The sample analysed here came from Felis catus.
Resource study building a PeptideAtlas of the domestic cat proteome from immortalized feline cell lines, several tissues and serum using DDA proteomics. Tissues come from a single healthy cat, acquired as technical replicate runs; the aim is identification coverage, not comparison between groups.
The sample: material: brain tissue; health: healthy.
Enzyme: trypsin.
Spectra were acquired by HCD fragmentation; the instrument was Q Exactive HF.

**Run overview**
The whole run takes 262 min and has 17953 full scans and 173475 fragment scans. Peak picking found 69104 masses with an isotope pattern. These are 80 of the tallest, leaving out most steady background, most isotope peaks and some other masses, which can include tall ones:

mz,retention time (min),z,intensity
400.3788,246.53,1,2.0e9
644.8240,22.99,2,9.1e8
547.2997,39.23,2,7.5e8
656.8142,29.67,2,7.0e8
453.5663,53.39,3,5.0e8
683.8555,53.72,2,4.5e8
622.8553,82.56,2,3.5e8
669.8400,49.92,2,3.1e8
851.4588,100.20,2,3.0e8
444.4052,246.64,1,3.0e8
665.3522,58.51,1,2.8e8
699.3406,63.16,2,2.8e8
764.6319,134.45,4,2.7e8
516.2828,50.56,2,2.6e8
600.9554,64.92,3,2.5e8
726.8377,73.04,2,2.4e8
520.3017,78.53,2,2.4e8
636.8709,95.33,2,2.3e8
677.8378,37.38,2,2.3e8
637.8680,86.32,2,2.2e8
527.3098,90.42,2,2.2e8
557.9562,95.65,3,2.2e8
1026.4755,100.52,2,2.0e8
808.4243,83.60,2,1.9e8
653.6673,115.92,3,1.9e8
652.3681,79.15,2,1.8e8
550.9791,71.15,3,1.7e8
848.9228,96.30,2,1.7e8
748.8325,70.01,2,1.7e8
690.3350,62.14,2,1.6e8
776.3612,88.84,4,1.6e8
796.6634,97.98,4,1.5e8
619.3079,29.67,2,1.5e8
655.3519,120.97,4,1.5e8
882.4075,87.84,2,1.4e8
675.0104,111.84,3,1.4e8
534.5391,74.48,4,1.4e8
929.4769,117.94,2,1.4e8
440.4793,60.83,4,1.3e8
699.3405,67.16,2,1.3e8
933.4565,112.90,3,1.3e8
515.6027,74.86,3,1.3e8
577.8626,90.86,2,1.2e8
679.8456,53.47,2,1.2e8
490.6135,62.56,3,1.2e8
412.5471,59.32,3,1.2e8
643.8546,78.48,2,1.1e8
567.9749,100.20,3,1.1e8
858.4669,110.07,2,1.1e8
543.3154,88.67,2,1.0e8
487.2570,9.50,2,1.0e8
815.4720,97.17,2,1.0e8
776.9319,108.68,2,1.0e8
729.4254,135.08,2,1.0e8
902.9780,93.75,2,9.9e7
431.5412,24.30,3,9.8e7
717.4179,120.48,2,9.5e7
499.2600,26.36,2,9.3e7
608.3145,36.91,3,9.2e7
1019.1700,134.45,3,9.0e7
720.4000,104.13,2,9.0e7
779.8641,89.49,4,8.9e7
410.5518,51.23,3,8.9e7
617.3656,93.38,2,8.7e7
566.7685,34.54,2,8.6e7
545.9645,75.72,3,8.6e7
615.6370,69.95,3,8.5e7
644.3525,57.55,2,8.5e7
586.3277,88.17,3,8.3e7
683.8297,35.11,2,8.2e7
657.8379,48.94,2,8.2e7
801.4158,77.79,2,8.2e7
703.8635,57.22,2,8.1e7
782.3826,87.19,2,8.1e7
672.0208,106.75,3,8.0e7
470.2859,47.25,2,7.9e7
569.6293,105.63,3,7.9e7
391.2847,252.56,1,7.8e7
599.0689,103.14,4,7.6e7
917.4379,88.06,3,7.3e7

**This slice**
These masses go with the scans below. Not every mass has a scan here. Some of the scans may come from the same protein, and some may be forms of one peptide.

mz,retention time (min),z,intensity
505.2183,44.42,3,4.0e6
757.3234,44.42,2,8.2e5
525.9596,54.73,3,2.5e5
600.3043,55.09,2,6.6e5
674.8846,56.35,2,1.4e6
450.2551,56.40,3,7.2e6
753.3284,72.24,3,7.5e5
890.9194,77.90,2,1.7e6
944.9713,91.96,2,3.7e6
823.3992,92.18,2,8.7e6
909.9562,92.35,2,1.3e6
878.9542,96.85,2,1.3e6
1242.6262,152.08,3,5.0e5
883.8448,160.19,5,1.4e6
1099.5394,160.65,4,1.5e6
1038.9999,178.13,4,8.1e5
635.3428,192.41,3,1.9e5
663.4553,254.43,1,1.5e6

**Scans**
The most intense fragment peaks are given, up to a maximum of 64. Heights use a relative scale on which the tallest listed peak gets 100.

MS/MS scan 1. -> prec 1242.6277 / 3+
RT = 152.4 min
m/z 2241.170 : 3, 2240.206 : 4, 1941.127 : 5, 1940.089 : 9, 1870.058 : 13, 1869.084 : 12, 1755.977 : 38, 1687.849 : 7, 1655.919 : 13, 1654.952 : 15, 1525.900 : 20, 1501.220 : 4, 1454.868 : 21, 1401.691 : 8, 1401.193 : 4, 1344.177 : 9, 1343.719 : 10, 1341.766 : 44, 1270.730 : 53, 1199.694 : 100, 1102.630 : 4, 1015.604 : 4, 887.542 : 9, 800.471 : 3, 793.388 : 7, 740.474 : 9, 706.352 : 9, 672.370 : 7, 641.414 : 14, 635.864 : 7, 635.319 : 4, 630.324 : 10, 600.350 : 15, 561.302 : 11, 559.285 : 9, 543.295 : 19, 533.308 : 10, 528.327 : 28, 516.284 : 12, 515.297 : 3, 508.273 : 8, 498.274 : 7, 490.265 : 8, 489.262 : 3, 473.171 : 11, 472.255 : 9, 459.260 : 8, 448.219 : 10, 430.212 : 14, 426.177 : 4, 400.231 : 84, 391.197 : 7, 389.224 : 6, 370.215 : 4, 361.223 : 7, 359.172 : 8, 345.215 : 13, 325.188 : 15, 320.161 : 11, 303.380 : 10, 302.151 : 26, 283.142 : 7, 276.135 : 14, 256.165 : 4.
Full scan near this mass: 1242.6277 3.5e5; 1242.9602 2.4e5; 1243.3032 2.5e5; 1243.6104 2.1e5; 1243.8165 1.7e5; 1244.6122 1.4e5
What each peak is: 256.165 int(ALA); 276.135 int(QF); 302.151 b3-H2O; 320.161 b3; 391.197 b4; 400.231 y3; 430.212 b5-H2O; 448.219 b5; 528.327 y4; 533.308 a6; 543.295 b6-H2O; 559.285 int(PSQFV); 561.302 b6; 600.350 y10++; 635.864 y11++; 641.414 y5; 672.370 int(PSQFVL); 706.352 b7-H2O; 740.474 y6; 793.388 b8-H2O; 887.542 y7; 1015.604 y8; 1102.630 y9; 1199.694 y10; 1270.730 y11; 1341.766 y12; 1401.193 y26++; 1401.691 y26++ isotope; 1454.868 y13; 1525.900 y14; 1654.952 y15; 1755.977 y16; 1869.084 y17; 1940.089 y18; 2240.206 y21
Putative IDs:
#1 ATFAGLYSLDMGEEGDQAITEALAAPSQFVLKPQR selected as M+1 (confidence 80%)
#2 ATFAGLYSLDMGEEGDQ[Deamidated]AITEALAAPSQFVLKPQR (confidence 15%)
A deamidated peptide is hard to tell from a heavier isotope of the unmodified one.
Protein: Glutathione synthetase (GSS, A0ABI8A7W8)

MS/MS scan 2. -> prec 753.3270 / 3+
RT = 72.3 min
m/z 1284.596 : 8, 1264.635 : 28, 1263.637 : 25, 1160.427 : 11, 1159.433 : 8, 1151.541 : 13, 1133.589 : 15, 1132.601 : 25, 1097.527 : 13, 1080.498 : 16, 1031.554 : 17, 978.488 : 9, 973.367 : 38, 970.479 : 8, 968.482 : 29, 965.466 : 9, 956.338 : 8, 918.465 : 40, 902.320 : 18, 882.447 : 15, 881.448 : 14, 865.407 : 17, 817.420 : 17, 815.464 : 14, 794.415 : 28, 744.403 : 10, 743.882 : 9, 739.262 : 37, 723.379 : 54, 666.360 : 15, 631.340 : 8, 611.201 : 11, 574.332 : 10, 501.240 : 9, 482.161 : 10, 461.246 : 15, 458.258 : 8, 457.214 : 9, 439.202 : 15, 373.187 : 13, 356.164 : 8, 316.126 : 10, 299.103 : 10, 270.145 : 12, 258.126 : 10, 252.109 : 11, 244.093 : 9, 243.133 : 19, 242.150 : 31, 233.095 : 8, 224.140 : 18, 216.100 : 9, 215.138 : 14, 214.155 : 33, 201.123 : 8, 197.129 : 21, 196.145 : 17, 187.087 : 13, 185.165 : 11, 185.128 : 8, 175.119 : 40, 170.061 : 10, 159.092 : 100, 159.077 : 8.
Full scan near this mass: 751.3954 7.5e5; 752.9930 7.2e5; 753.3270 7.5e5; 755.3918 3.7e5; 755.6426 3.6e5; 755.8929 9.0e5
What each peak is: none made
Putative IDs: unassigned

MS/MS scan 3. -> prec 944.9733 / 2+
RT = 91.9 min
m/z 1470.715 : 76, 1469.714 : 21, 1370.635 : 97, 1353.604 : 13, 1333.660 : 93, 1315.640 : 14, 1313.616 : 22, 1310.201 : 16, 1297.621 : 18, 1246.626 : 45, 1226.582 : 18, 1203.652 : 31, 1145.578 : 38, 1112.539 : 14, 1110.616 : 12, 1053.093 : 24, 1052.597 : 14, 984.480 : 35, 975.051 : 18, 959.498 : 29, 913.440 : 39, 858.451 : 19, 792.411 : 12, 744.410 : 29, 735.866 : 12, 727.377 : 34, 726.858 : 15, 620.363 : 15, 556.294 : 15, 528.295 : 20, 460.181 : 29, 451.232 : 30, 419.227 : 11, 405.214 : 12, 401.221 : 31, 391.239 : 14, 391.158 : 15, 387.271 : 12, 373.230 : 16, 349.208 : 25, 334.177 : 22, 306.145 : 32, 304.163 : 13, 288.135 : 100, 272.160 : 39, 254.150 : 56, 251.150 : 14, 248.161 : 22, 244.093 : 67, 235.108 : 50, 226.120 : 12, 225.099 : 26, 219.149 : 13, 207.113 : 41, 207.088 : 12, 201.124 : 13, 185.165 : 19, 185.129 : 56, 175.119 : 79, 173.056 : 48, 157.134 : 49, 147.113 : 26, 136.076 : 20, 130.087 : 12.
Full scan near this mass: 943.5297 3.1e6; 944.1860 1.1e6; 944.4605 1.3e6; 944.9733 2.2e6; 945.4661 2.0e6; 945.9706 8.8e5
What each peak is: 175.119 y1; 288.135 b3-H2O; 306.145 b3; 387.271 y3; 401.221 b4-H2O; 419.227 b4; 528.295 a5; 556.294 b5; 726.858 y12-H2O++; 727.377 y6-NH3; 735.866 y12++; 744.410 y6; 792.411 y13++; 858.451 y7; 959.498 y8; 1145.578 y9; 1246.626 y10; 1315.640 y11-H2O; 1333.660 y11; 1470.715 y12
Putative IDs:
#1 GTFIHSTWTNPMEVLR (confidence 99%)
Protein: Guanine deaminase (GDA, A0ABI7ZYE6)
Probably mixed in: AISFVGSNQAGEYIFER (2+), giving 185.129 b2; 272.160 b3; 304.163 y2; 451.232 y3; 913.440 y7; 984.480 y8; 1112.539 y9; 1226.582 y10; 1313.616 y11; 1370.635 y12

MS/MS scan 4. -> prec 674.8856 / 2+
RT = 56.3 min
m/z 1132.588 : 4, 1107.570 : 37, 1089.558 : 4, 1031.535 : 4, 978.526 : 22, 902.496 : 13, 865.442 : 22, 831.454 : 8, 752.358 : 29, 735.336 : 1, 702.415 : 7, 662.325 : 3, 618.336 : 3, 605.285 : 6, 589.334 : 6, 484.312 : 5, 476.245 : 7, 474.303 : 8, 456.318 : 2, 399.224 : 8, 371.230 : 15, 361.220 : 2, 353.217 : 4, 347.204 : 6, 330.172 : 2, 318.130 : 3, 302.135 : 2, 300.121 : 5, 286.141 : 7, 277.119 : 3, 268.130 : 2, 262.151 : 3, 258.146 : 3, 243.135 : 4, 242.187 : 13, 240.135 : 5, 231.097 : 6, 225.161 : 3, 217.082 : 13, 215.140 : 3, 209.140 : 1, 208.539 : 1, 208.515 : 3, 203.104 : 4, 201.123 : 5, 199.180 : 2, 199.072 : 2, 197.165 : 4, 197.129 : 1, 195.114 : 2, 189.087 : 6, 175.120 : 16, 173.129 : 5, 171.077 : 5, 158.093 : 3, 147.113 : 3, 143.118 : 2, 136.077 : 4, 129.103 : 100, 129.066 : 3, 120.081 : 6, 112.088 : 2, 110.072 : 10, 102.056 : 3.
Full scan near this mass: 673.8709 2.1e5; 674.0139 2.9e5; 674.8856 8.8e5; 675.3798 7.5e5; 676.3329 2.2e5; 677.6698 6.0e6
What each peak is: 102.056 immonium E; 112.088 immonium R-NH3; 120.081 immonium F; 158.093 y1-NH3; 175.120 y1; 203.104 int(ET-CO); 215.140 int(EL-CO); 225.161 b2-NH3; 231.097 int(ET); 240.135 int(KE-H2O); 242.187 b2; 243.135 int(EL); 258.146 int(KE); 277.119 int(FQ[Deamidated]); 302.135 int(ETA); 347.204 y3; 353.217 b3-H2O; 371.230 b3; 456.318 a4; 476.245 y4; 484.312 b4; 605.285 y5; 618.336 y10++; 735.336 y6-NH3; 752.358 y6; 865.442 y7; 978.526 y8; 1089.558 y9-H2O; 1107.570 y9
Putative IDs:
#1 LKELIFQ[Deamidated]ETAR (confidence 99%)
Protein: Mitogen-activated protein kinase (MAPK3, A0ABI7ZVT5)

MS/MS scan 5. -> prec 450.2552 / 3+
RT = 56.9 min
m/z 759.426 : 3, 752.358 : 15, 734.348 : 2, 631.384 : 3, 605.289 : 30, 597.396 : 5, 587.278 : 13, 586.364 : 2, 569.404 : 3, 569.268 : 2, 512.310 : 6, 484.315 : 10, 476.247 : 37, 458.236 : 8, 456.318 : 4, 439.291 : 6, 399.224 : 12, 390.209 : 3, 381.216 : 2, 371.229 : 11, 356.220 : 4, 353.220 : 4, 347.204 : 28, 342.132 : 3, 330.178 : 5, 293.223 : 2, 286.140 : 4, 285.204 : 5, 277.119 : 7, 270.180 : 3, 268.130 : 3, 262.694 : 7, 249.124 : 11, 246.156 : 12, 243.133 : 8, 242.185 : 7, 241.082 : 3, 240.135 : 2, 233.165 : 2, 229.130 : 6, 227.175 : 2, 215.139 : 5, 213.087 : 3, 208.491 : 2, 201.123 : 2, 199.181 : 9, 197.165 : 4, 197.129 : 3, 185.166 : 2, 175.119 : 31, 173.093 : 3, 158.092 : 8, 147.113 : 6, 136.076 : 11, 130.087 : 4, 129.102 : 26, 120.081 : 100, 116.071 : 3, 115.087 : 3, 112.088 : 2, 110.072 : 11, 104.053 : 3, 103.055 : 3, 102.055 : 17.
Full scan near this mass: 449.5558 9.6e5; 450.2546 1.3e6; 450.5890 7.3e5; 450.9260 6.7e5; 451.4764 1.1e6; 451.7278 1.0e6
The same neutral mass as scan 4, at another charge. The peaks in common include scan 4's b2, b3, b4, y1, y3, y4, y5 and y6.
What each peak is: 102.055 immonium E; 112.088 immonium R-NH3; 120.081 immonium F; 158.092 y1-NH3; 173.093 int(TA); 175.119 y1; 199.181 int(LI-CO); 215.139 int(EL-CO); 227.175 int(LI); 229.130 y2-NH3; 242.185 b2; 243.133 int(EL); 246.156 y2; 249.124 int(FQ[Deamidated]-CO); 277.119 int(FQ[Deamidated]); 330.178 y3-NH3; 347.204 y3; 353.220 b3-H2O; 356.220 int(ELI); 371.229 b3; 456.318 a4; 458.236 y4-H2O; 476.247 y4; 484.315 b4; 569.404 a5; 587.278 y5-H2O; 597.396 b5; 605.289 y5; 734.348 y6-H2O; 752.358 y6
Putative IDs:
#1 LKELIFQ[Deamidated]ETAR (confidence 99%)
Protein: Mitogen-activated protein kinase (MAPK3, A0ABI7ZVT5)

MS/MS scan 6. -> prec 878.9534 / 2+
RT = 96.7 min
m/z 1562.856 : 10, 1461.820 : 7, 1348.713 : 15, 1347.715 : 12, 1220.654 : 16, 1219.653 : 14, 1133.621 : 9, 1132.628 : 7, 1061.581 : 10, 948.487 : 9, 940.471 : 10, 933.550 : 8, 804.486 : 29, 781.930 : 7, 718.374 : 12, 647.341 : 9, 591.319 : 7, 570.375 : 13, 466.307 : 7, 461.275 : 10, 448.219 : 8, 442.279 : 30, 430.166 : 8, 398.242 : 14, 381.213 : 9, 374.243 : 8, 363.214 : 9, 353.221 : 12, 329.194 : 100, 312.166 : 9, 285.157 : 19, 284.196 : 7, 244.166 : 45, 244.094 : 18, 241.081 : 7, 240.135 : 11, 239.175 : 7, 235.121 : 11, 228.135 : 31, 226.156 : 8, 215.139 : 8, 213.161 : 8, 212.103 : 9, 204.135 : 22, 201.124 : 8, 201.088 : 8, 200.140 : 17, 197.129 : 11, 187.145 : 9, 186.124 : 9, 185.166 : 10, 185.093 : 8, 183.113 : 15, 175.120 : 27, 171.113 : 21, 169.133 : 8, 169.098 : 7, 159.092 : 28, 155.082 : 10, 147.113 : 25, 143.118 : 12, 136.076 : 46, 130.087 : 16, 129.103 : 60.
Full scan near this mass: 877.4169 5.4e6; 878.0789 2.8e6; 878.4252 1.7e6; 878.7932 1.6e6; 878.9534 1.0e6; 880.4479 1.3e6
What each peak is: 129.103 y1-H2O; 130.087 y1-NH3; 147.113 y1; 169.098 b2-NH3; 186.124 b2; 204.135 y2; 374.243 y4; 448.219 b4; 461.275 y5; 647.341 y7; 718.374 y8; 940.471 b8; 948.487 y10; 1061.581 y11
Putative IDs:
#1 KGFDFTLMVAGESGLGK (confidence 99%)
Protein: Septin (SEPTIN5, A0ABI7YMP8)

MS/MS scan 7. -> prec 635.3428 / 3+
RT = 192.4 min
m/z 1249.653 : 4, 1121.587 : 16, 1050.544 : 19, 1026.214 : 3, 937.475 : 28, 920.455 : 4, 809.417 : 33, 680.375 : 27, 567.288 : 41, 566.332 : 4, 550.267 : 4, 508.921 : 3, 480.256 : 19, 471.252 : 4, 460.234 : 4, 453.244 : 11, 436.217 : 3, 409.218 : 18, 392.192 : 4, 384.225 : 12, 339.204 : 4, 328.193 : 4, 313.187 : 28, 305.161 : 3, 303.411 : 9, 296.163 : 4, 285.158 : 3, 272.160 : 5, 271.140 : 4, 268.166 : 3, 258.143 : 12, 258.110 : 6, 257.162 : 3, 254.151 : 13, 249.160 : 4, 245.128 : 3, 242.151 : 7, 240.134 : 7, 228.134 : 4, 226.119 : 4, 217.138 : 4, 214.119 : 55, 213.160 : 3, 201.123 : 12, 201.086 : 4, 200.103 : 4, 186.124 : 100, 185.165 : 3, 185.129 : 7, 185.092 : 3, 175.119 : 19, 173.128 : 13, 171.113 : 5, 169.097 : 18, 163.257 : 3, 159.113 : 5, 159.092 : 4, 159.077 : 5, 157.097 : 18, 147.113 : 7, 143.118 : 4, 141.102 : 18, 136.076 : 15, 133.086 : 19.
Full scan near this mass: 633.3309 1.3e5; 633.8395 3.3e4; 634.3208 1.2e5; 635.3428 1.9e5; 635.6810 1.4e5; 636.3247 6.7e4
What each peak is: 143.118 int(VA-CO); 159.077 int(AS); 171.113 int(VA); 173.128 int(SL-CO); 175.119 y1; 185.129 int(LA); 186.124 a2; 200.103 int(AQ); 201.123 int(SL); 214.119 b2; 240.134 int(VAS-H2O); 242.151 int(LQ); 254.151 int(ASL-H2O); 258.110 int(QE); 258.143 int(VAS); 271.140 int(AQA); 272.160 int(ASL); 296.163 b3-NH3; 305.161 y2-NH3; 313.187 b3; 384.225 b4; 392.192 y3-NH3; 409.218 y3; 453.244 b5-H2O; 460.234 y8-H2O++; 471.252 b5; 480.256 y4; 550.267 y5-NH3; 566.332 b6-H2O; 567.288 y5; 680.375 y6; 809.417 y7; 920.455 y8-NH3; 937.475 y8; 1050.544 y9; 1121.587 y10; 1249.653 y11
Putative IDs:
#1 NVVASLAQALQELSASFR (confidence 99%)
Protein: t-SNARE coiled-coil homology domain-containing protein (A0ABI7WK06)

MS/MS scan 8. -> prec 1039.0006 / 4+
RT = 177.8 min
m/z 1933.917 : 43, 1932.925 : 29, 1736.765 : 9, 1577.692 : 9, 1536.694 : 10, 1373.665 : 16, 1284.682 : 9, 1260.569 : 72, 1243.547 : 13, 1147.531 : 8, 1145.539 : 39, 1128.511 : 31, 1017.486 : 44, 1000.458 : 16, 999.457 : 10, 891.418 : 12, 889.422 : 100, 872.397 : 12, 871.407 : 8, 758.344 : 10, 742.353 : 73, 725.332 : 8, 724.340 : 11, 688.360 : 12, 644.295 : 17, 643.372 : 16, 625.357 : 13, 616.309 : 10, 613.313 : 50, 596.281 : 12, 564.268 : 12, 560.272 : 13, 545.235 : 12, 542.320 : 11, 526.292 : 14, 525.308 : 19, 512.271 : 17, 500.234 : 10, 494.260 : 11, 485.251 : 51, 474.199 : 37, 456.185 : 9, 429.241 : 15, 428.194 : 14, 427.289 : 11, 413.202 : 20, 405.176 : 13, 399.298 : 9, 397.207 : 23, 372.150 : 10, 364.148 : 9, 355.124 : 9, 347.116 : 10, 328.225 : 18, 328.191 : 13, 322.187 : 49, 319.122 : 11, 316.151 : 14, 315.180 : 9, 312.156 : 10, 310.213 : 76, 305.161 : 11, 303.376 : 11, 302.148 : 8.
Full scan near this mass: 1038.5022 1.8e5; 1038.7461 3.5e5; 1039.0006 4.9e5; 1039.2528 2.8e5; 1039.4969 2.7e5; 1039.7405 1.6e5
What each peak is: 302.148 int(PGF); 305.161 y2-NH3; 310.213 b3-H2O; 315.180 int(WK); 316.151 int(VDT); 319.122 int(C[Carbamidomethyl]W-CO); 322.187 y2; 328.225 b3; 347.116 int(C[Carbamidomethyl]W); 372.150 int(DQQ); 399.298 a4; 405.176 int(QFE); 413.202 int(VDTP); 427.289 b4; 474.199 int(PGFGD); 485.251 y3; 500.234 y7-H2O++; 542.320 b5; 545.235 int(PGFGDA); 564.268 y8-H2O++; 596.281 y4-NH3; 613.313 y4; 625.357 b6-H2O; 643.372 b6; 724.340 y5-H2O; 725.332 y5-NH3; 742.353 y5; 871.407 y6-H2O; 872.397 y6-NH3; 889.422 y6; 999.457 y7-H2O; 1000.458 y7-NH3; 1017.486 y7; 1128.511 y8-NH3; 1145.539 y8; 1243.547 y9-NH3; 1260.569 y9
Putative IDs:
#1 LTIVDTPGFGDAVNNSEC[Carbamidomethyl]WKPITDYVDQQFEQYFR (confidence 90%)
Protein: Septin (SEPTIN5, A0ABI7YMP8)

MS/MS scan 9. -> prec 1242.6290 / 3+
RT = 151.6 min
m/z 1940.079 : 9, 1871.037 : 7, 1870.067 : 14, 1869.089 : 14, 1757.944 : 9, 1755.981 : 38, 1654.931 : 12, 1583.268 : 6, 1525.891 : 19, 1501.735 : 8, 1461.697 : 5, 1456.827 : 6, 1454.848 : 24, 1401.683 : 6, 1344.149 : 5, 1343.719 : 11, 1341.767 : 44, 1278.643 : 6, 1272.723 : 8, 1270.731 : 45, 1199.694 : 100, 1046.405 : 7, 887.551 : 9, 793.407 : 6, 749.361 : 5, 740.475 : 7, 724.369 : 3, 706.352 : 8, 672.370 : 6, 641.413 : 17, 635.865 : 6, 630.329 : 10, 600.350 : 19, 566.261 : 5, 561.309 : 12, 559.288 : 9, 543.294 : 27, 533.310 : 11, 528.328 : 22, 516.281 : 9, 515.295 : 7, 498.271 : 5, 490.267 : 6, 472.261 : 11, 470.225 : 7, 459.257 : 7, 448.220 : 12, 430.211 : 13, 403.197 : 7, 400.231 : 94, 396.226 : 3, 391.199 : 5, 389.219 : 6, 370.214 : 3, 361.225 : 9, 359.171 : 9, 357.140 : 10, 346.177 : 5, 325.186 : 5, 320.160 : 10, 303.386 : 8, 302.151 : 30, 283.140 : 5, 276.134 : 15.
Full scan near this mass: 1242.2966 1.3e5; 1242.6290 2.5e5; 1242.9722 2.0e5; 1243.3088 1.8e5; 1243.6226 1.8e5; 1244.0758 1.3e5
What each peak is: 276.134 int(QF); 302.151 b3-H2O; 320.160 b3; 389.219 int(FAGL); 391.199 b4; 400.231 y3; 430.211 b5-H2O; 448.220 b5; 528.328 y4; 533.310 a6; 543.294 b6-H2O; 559.288 int(PSQFV); 561.309 b6; 600.350 y10++; 635.865 y11++; 641.413 y5; 672.370 int(PSQFVL); 706.352 b7-H2O; 724.369 b7; 740.475 y6; 887.551 y7; 1199.694 y10; 1270.731 y11; 1278.643 y24++; 1341.767 y12; 1401.683 y26++; 1454.848 y13; 1501.735 y28++; 1525.891 y14; 1583.268 y29++; 1654.931 y15; 1755.981 y16; 1869.089 y17; 1940.079 y18
Putative IDs:
#1 ATFAGLYSLDMGEEGDQ[Deamidated]AITEALAAPSQFVLKPQR (confidence 80%)
Protein: Glutathione synthetase (GSS, A0ABI8A7W8), if the peptide is right

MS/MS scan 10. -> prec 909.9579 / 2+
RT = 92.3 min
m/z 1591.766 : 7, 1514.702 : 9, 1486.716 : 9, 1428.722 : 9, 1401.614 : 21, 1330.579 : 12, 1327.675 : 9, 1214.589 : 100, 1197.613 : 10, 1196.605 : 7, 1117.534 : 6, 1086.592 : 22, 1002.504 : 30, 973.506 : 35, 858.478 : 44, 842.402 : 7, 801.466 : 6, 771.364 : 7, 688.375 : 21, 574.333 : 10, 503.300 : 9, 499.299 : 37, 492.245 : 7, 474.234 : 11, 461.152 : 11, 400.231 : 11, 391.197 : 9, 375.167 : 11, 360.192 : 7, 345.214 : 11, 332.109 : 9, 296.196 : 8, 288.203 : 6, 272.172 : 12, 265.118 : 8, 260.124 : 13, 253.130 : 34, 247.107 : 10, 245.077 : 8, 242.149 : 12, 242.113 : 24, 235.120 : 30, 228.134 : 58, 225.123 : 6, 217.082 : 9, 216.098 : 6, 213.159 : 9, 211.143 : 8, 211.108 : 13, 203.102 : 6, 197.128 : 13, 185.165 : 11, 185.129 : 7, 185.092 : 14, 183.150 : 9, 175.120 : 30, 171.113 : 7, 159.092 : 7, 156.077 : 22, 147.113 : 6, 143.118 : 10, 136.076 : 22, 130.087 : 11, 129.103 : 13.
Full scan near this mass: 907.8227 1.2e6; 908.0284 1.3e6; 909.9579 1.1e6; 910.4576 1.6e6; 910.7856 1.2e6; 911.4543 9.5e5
What each peak is: 136.076 immonium Y; 175.120 y1; 211.108 b2-NH3; 228.134 b2; 391.197 b3; 400.231 y4; 474.234 b4-H2O; 492.245 b4; 499.299 y5; 1002.504 y10; 1117.534 y11; 1214.589 y12; 1327.675 y13; 1428.722 y14; 1591.766 y15
Putative IDs:
#1 VQYTLPDGSMLDVGPAR (confidence 99%)
Protein: a variant or close relative of Actin related protein 1A (ACTR1A, A0ABI7XAL7)

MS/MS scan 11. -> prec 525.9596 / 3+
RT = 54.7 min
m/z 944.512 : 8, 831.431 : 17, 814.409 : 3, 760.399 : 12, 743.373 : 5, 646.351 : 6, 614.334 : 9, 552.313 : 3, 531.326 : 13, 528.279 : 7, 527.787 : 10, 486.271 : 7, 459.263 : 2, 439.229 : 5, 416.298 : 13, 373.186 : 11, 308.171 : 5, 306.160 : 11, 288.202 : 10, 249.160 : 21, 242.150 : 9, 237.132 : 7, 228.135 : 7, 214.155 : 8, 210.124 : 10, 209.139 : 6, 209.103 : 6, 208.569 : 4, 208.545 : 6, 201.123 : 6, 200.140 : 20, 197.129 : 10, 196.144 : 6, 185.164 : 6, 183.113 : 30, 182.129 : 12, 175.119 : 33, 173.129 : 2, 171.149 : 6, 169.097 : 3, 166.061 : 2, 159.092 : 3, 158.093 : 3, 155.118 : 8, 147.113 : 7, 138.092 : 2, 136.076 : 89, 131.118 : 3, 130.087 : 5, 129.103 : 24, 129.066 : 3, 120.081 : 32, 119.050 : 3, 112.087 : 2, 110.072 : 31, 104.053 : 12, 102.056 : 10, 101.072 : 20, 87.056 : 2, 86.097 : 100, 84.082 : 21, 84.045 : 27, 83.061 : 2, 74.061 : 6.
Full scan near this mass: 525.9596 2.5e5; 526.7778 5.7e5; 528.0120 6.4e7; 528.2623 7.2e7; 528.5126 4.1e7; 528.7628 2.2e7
What each peak is: 84.045 immonium Q-NH3; 84.082 immonium K-NH3; 86.097 immonium L/I; 87.056 immonium N; 101.072 a1; 112.087 immonium R-NH3; 136.076 immonium Y; 158.093 y1-NH3; 175.119 y1; 200.140 a2; 210.124 b2-H2O; 214.155 int(IQ-CO); 228.135 b2; 242.150 int(IQ); 288.202 y2; 373.186 b3-H2O; 416.298 y3; 486.271 b4-H2O; 527.787 y9-H2O++; 528.279 y9-NH3++; 531.326 y4; 614.334 b5-H2O; 646.351 y5; 743.373 y6-NH3; 760.399 y6; 814.409 y7-NH3; 831.431 y7; 944.512 y8
Putative IDs:
#1 QVYIQLANDDKIR (confidence 99%)
Protein: Transcription factor A, mitochondrial (TFAM, A0ABI7ZCS7)

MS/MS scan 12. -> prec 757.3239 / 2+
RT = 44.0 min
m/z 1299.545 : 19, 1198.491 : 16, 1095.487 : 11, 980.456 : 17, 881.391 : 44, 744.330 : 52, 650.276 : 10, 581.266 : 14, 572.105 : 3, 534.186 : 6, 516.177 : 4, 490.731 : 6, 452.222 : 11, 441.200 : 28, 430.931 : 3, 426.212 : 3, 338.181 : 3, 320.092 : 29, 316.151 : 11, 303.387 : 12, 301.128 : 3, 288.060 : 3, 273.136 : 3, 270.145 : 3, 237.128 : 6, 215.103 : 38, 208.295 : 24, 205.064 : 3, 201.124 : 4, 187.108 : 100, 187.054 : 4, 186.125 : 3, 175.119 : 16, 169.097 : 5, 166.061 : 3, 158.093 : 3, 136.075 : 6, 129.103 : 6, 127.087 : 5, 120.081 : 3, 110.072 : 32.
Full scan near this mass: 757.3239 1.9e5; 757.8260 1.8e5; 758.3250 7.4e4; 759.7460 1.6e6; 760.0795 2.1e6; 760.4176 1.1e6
What each peak is: 110.072 immonium H; 136.075 immonium Y; 158.093 y1-NH3; 175.119 y1; 187.054 int(TC-H2O); 187.108 a2; 201.124 int(VT); 205.064 int(TC); 215.103 b2; 273.136 int(HY-CO); 301.128 int(HY); 316.151 b3; 320.092 int(TCD); 338.181 y2; 441.200 y6++; 452.222 y3; 490.731 y7++; 516.177 b5-H2O; 534.186 b5; 581.266 y4; 650.276 y10++; 744.330 y5; 881.391 y6; 980.456 y7; 1095.487 y8; 1198.491 y9; 1299.545 y10
Putative IDs:
#1 DVTCDVHYENYR (confidence 99%)
Protein: Septin (SEPTIN5, A0ABI7YMP8)

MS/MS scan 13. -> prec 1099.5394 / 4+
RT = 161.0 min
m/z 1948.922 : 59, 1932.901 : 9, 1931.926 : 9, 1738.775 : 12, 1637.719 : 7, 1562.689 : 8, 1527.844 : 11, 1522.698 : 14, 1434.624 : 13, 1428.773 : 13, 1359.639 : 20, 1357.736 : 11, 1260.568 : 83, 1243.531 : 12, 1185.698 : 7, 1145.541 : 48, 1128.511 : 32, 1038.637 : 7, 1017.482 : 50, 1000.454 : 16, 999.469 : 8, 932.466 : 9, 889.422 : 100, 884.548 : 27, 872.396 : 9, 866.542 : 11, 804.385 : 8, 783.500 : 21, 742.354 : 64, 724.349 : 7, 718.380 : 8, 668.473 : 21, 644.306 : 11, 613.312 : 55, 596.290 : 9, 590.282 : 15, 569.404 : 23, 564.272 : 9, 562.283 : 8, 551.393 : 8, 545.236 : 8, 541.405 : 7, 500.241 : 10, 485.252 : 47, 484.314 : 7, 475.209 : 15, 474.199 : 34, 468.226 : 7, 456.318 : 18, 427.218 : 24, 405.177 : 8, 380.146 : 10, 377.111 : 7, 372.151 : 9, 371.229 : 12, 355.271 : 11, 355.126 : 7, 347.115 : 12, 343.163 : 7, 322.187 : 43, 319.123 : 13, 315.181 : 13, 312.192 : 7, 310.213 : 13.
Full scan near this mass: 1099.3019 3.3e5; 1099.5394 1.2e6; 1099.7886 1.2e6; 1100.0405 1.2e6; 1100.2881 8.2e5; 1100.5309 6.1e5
What each peak is: 312.192 int(PIT); 315.181 int(WK); 319.123 int(C[Carbamidomethyl]W-CO); 322.187 y2; 343.163 int(VDQ); 347.115 int(C[Carbamidomethyl]W); 355.271 b3; 372.151 int(DQQ); 377.111 int(SEC[Carbamidomethyl]); 380.146 int(TDY); 405.177 int(QFE); 427.218 int(PITD); 456.318 b4; 468.226 y3-NH3; 474.199 int(PGFGD); 485.252 y3; 500.241 y7-H2O++; 541.405 a5; 545.236 int(PGFGDA); 551.393 b5-H2O; 564.272 y8-H2O++; 569.404 b5; 590.282 int(PITDY); 596.290 y4-NH3; 613.312 y4; 668.473 b6; 724.349 y5-H2O; 742.354 y5; 783.500 b7; 866.542 b8-H2O; 872.396 y6-NH3; 884.548 b8; 889.422 y6; 999.469 y7-H2O; 1000.454 y7-NH3; 1017.482 y7; 1128.511 y8-NH3; 1145.541 y8; 1185.698 b11; 1243.531 y9-NH3; 1260.568 y9; 1357.736 b13; 1359.639 y10; 1428.773 b14; 1522.698 y11; 1527.844 b15; 1637.719 y12; 1738.775 y13; 1948.922 y15
Putative IDs:
#1 LKLTIVDTPGFGDAVNNSEC[Carbamidomethyl]WKPITDYVDQQFEQYFR selected as M+1 (confidence 35%)
#2 LKLTIVDTPGFGDAVNN[Deamidated]SEC[Carbamidomethyl]WKPITDYVDQQFEQYFR (confidence 30%)
#3 LKLTIVDTPGFGDAVN[Deamidated]NSEC[Carbamidomethyl]WKPITDYVDQQFEQYFR (confidence 25%)
Protein: Septin (SEPTIN5, A0ABI7YMP8)

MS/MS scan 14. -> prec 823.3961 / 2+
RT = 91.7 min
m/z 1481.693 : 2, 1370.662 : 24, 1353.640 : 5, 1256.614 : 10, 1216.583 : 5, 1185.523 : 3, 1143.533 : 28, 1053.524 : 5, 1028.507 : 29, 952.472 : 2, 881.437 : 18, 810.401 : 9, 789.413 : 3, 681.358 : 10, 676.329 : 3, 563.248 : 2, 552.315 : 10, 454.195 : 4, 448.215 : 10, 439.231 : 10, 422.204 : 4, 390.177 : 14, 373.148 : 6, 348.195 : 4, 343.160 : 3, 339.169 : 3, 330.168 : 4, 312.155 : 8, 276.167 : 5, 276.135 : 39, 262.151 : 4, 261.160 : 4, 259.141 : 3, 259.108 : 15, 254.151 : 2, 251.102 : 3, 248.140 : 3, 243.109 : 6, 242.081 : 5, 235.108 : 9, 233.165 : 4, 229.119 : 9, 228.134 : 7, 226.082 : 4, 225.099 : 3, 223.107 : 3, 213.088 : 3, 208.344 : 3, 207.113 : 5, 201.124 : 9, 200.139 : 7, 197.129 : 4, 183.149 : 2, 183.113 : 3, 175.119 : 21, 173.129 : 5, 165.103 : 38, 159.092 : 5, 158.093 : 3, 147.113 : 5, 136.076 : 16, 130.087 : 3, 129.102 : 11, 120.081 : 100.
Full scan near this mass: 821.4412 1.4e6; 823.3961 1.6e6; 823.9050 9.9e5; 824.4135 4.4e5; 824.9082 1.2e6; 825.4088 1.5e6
What each peak is: 120.081 immonium F; 136.076 immonium Y; 158.093 y1-NH3; 175.119 y1; 200.139 int(NL-CO); 201.124 int(LD-CO); 228.134 int(NL); 229.119 int(LD); 243.109 int(QN); 248.140 a2; 259.108 b2-NH3; 259.141 y2-NH3; 276.135 b2; 276.167 y2; 343.160 int(NLD); 373.148 b3-NH3; 390.177 b3; 422.204 y3-NH3; 439.231 y3; 552.315 y4; 681.358 y5; 810.401 y6; 881.437 y7; 1028.507 y8; 1143.533 y9; 1256.614 y10; 1353.640 y11-NH3; 1370.662 y11; 1481.693 y12-NH3
Putative IDs:
#1 FQNLDFAEEIYTR (confidence 99%)
Protein: Guanine deaminase (GDA, A0ABI7ZYE6)

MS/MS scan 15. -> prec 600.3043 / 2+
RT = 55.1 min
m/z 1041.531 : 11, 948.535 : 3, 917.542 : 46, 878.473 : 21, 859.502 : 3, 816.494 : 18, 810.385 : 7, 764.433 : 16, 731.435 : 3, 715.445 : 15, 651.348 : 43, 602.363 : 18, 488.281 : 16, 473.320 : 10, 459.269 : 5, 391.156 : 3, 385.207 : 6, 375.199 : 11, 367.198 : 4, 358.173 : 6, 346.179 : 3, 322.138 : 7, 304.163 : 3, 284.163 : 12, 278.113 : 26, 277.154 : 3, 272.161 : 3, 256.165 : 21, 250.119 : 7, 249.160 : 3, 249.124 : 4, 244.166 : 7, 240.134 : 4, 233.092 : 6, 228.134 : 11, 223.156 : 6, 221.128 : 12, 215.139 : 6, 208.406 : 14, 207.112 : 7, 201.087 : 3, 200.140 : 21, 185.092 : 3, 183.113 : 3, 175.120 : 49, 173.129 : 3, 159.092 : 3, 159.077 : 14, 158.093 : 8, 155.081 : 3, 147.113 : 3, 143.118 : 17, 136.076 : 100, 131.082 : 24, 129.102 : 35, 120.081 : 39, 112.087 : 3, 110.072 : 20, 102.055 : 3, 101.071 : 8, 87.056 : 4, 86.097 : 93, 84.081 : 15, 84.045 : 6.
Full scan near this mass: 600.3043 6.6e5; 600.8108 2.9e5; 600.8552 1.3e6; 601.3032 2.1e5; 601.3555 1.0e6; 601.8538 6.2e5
What each peak is: 84.045 immonium E-H2O; 86.097 immonium L/I; 87.056 immonium N; 102.055 immonium E; 112.087 immonium R-NH3; 131.082 a2; 136.076 immonium Y; 158.093 y1-NH3; 159.077 b2; 175.120 y1; 200.140 int(NI-CO); 201.087 int(AE); 228.134 int(NI); 249.160 int(IY-CO); 250.119 int(YN-CO); 277.154 int(IY); 278.113 int(YN); 304.163 y2; 322.138 b3; 358.173 y3-NH3; 375.199 y3; 488.281 y4; 651.348 y5; 764.433 y6; 878.473 y7; 1041.531 y8
Putative IDs:
#1 SAYNIYIAER (confidence 99%)
Protein: Transcription factor A, mitochondrial (TFAM, A0ABI7ZCS7)

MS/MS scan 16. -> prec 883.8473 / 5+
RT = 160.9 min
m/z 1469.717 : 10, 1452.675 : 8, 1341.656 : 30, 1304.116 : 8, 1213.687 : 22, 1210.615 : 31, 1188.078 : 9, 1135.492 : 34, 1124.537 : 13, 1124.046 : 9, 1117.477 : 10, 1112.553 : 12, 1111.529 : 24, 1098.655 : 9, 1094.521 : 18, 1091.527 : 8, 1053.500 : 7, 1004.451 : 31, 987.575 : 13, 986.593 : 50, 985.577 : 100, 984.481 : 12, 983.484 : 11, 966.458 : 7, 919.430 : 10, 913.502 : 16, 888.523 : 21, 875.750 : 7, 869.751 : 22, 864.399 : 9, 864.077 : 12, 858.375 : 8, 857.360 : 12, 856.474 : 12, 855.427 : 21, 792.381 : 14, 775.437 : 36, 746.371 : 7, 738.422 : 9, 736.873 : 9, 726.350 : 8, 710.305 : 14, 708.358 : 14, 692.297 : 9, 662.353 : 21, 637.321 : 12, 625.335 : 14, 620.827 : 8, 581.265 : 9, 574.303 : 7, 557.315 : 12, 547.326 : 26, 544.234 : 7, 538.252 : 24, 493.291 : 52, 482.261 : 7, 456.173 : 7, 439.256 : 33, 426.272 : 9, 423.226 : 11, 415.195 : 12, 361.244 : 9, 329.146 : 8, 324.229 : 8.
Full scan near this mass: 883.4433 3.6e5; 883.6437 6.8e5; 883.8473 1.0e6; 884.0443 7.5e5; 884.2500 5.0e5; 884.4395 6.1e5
What each peak is: 324.229 int(LPL); 329.146 int(NVD); 361.244 y3; 439.256 int(DLPL); 482.261 int(PGLVD); 493.291 y8++; 547.326 y4; 581.265 b5; 625.335 int(PLLDW); 662.353 y5; 692.297 b6-H2O; 710.305 b6; 738.422 int(PLLDWL); 775.437 y6; 792.381 b21+++; 875.750 b23+++; 888.523 y7; 984.481 b17++; 985.577 y8; 1004.451 b8; 1098.655 y9; 1117.477 b9-H2O; 1124.046 b20++; 1135.492 b9; 1188.078 b21++; 1213.687 y10; 1304.116 b23-H2O++
Putative IDs:
#1 ELSNHEFFMPGLVDTHIHAAQYSFAGSNVDLPLLDWLTK selected as M+2 (confidence 75%)
#2 ELSNHEFFMPGLVDTHIHAAQYSFAGSN[Deamidated]VDLPLLDWLTK selected as M+1 (confidence 10%)
A deamidated peptide is hard to tell from a heavier isotope of the unmodified one.
Protein: Guanine deaminase (GDA, A0ABI7ZYE6)

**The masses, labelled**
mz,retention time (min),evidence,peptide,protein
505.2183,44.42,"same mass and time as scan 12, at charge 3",DVTCDVHYENYR,SEPTIN5
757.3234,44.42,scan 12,DVTCDVHYENYR,SEPTIN5
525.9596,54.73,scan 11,QVYIQLANDDKIR,TFAM
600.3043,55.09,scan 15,SAYNIYIAER,TFAM
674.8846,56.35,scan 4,LKELIFQ[Deamidated]ETAR,MAPK3
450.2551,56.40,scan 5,LKELIFQ[Deamidated]ETAR,MAPK3
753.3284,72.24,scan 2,not assigned,-
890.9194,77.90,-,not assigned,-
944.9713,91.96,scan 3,GTFIHSTWTNPMEVLR,GDA
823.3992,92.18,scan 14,FQNLDFAEEIYTR,GDA
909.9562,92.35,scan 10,VQYTLPDGSMLDVGPAR,a variant or close relative of ACTR1A
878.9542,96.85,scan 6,KGFDFTLMVAGESGLGK,SEPTIN5
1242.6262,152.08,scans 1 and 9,ATFAGLYSLDMGEEGDQAITEALAAPSQFVLKPQR selected as M+1 (uncertain),GSS
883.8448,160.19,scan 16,ELSNHEFFMPGLVDTHIHAAQYSFAGSNVDLPLLDWLTK selected as M+2 (uncertain),GDA
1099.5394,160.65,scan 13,LKLTIVDTPGFGDAVNNSEC[Carbamidomethyl]WKPITDYVDQQFEQYFR selected as M+1 (modification uncertain),SEPTIN5
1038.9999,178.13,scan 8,LTIVDTPGFGDAVNNSEC[Carbamidomethyl]WKPITDYVDQQFEQYFR,SEPTIN5
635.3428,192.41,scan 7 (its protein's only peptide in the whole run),NVVASLAQALQELSASFR,t-SNARE coiled-coil homology domain-containing protein (A0ABI7WK06) (rests on one peptide)
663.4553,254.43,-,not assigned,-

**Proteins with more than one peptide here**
- Scans 3, 14 and 16: 3 peptides of Guanine deaminase (GDA, A0ABI7ZYE6). These scans cover residues 15-30, 67-105 and 114-126 of its 454 residues.
- Scans 6, 8, 12 and 13: 4 peptides of Septin (SEPTIN5, A0ABI7YMP8). These scans cover residues 89-105, 150-186 and 345-356 of its 417 residues.
- Scans 11 and 15: 2 peptides of Transcription factor A, mitochondrial (TFAM, A0ABI7ZCS7). These scans cover residues 201-210 and 239-251 of its 287 residues.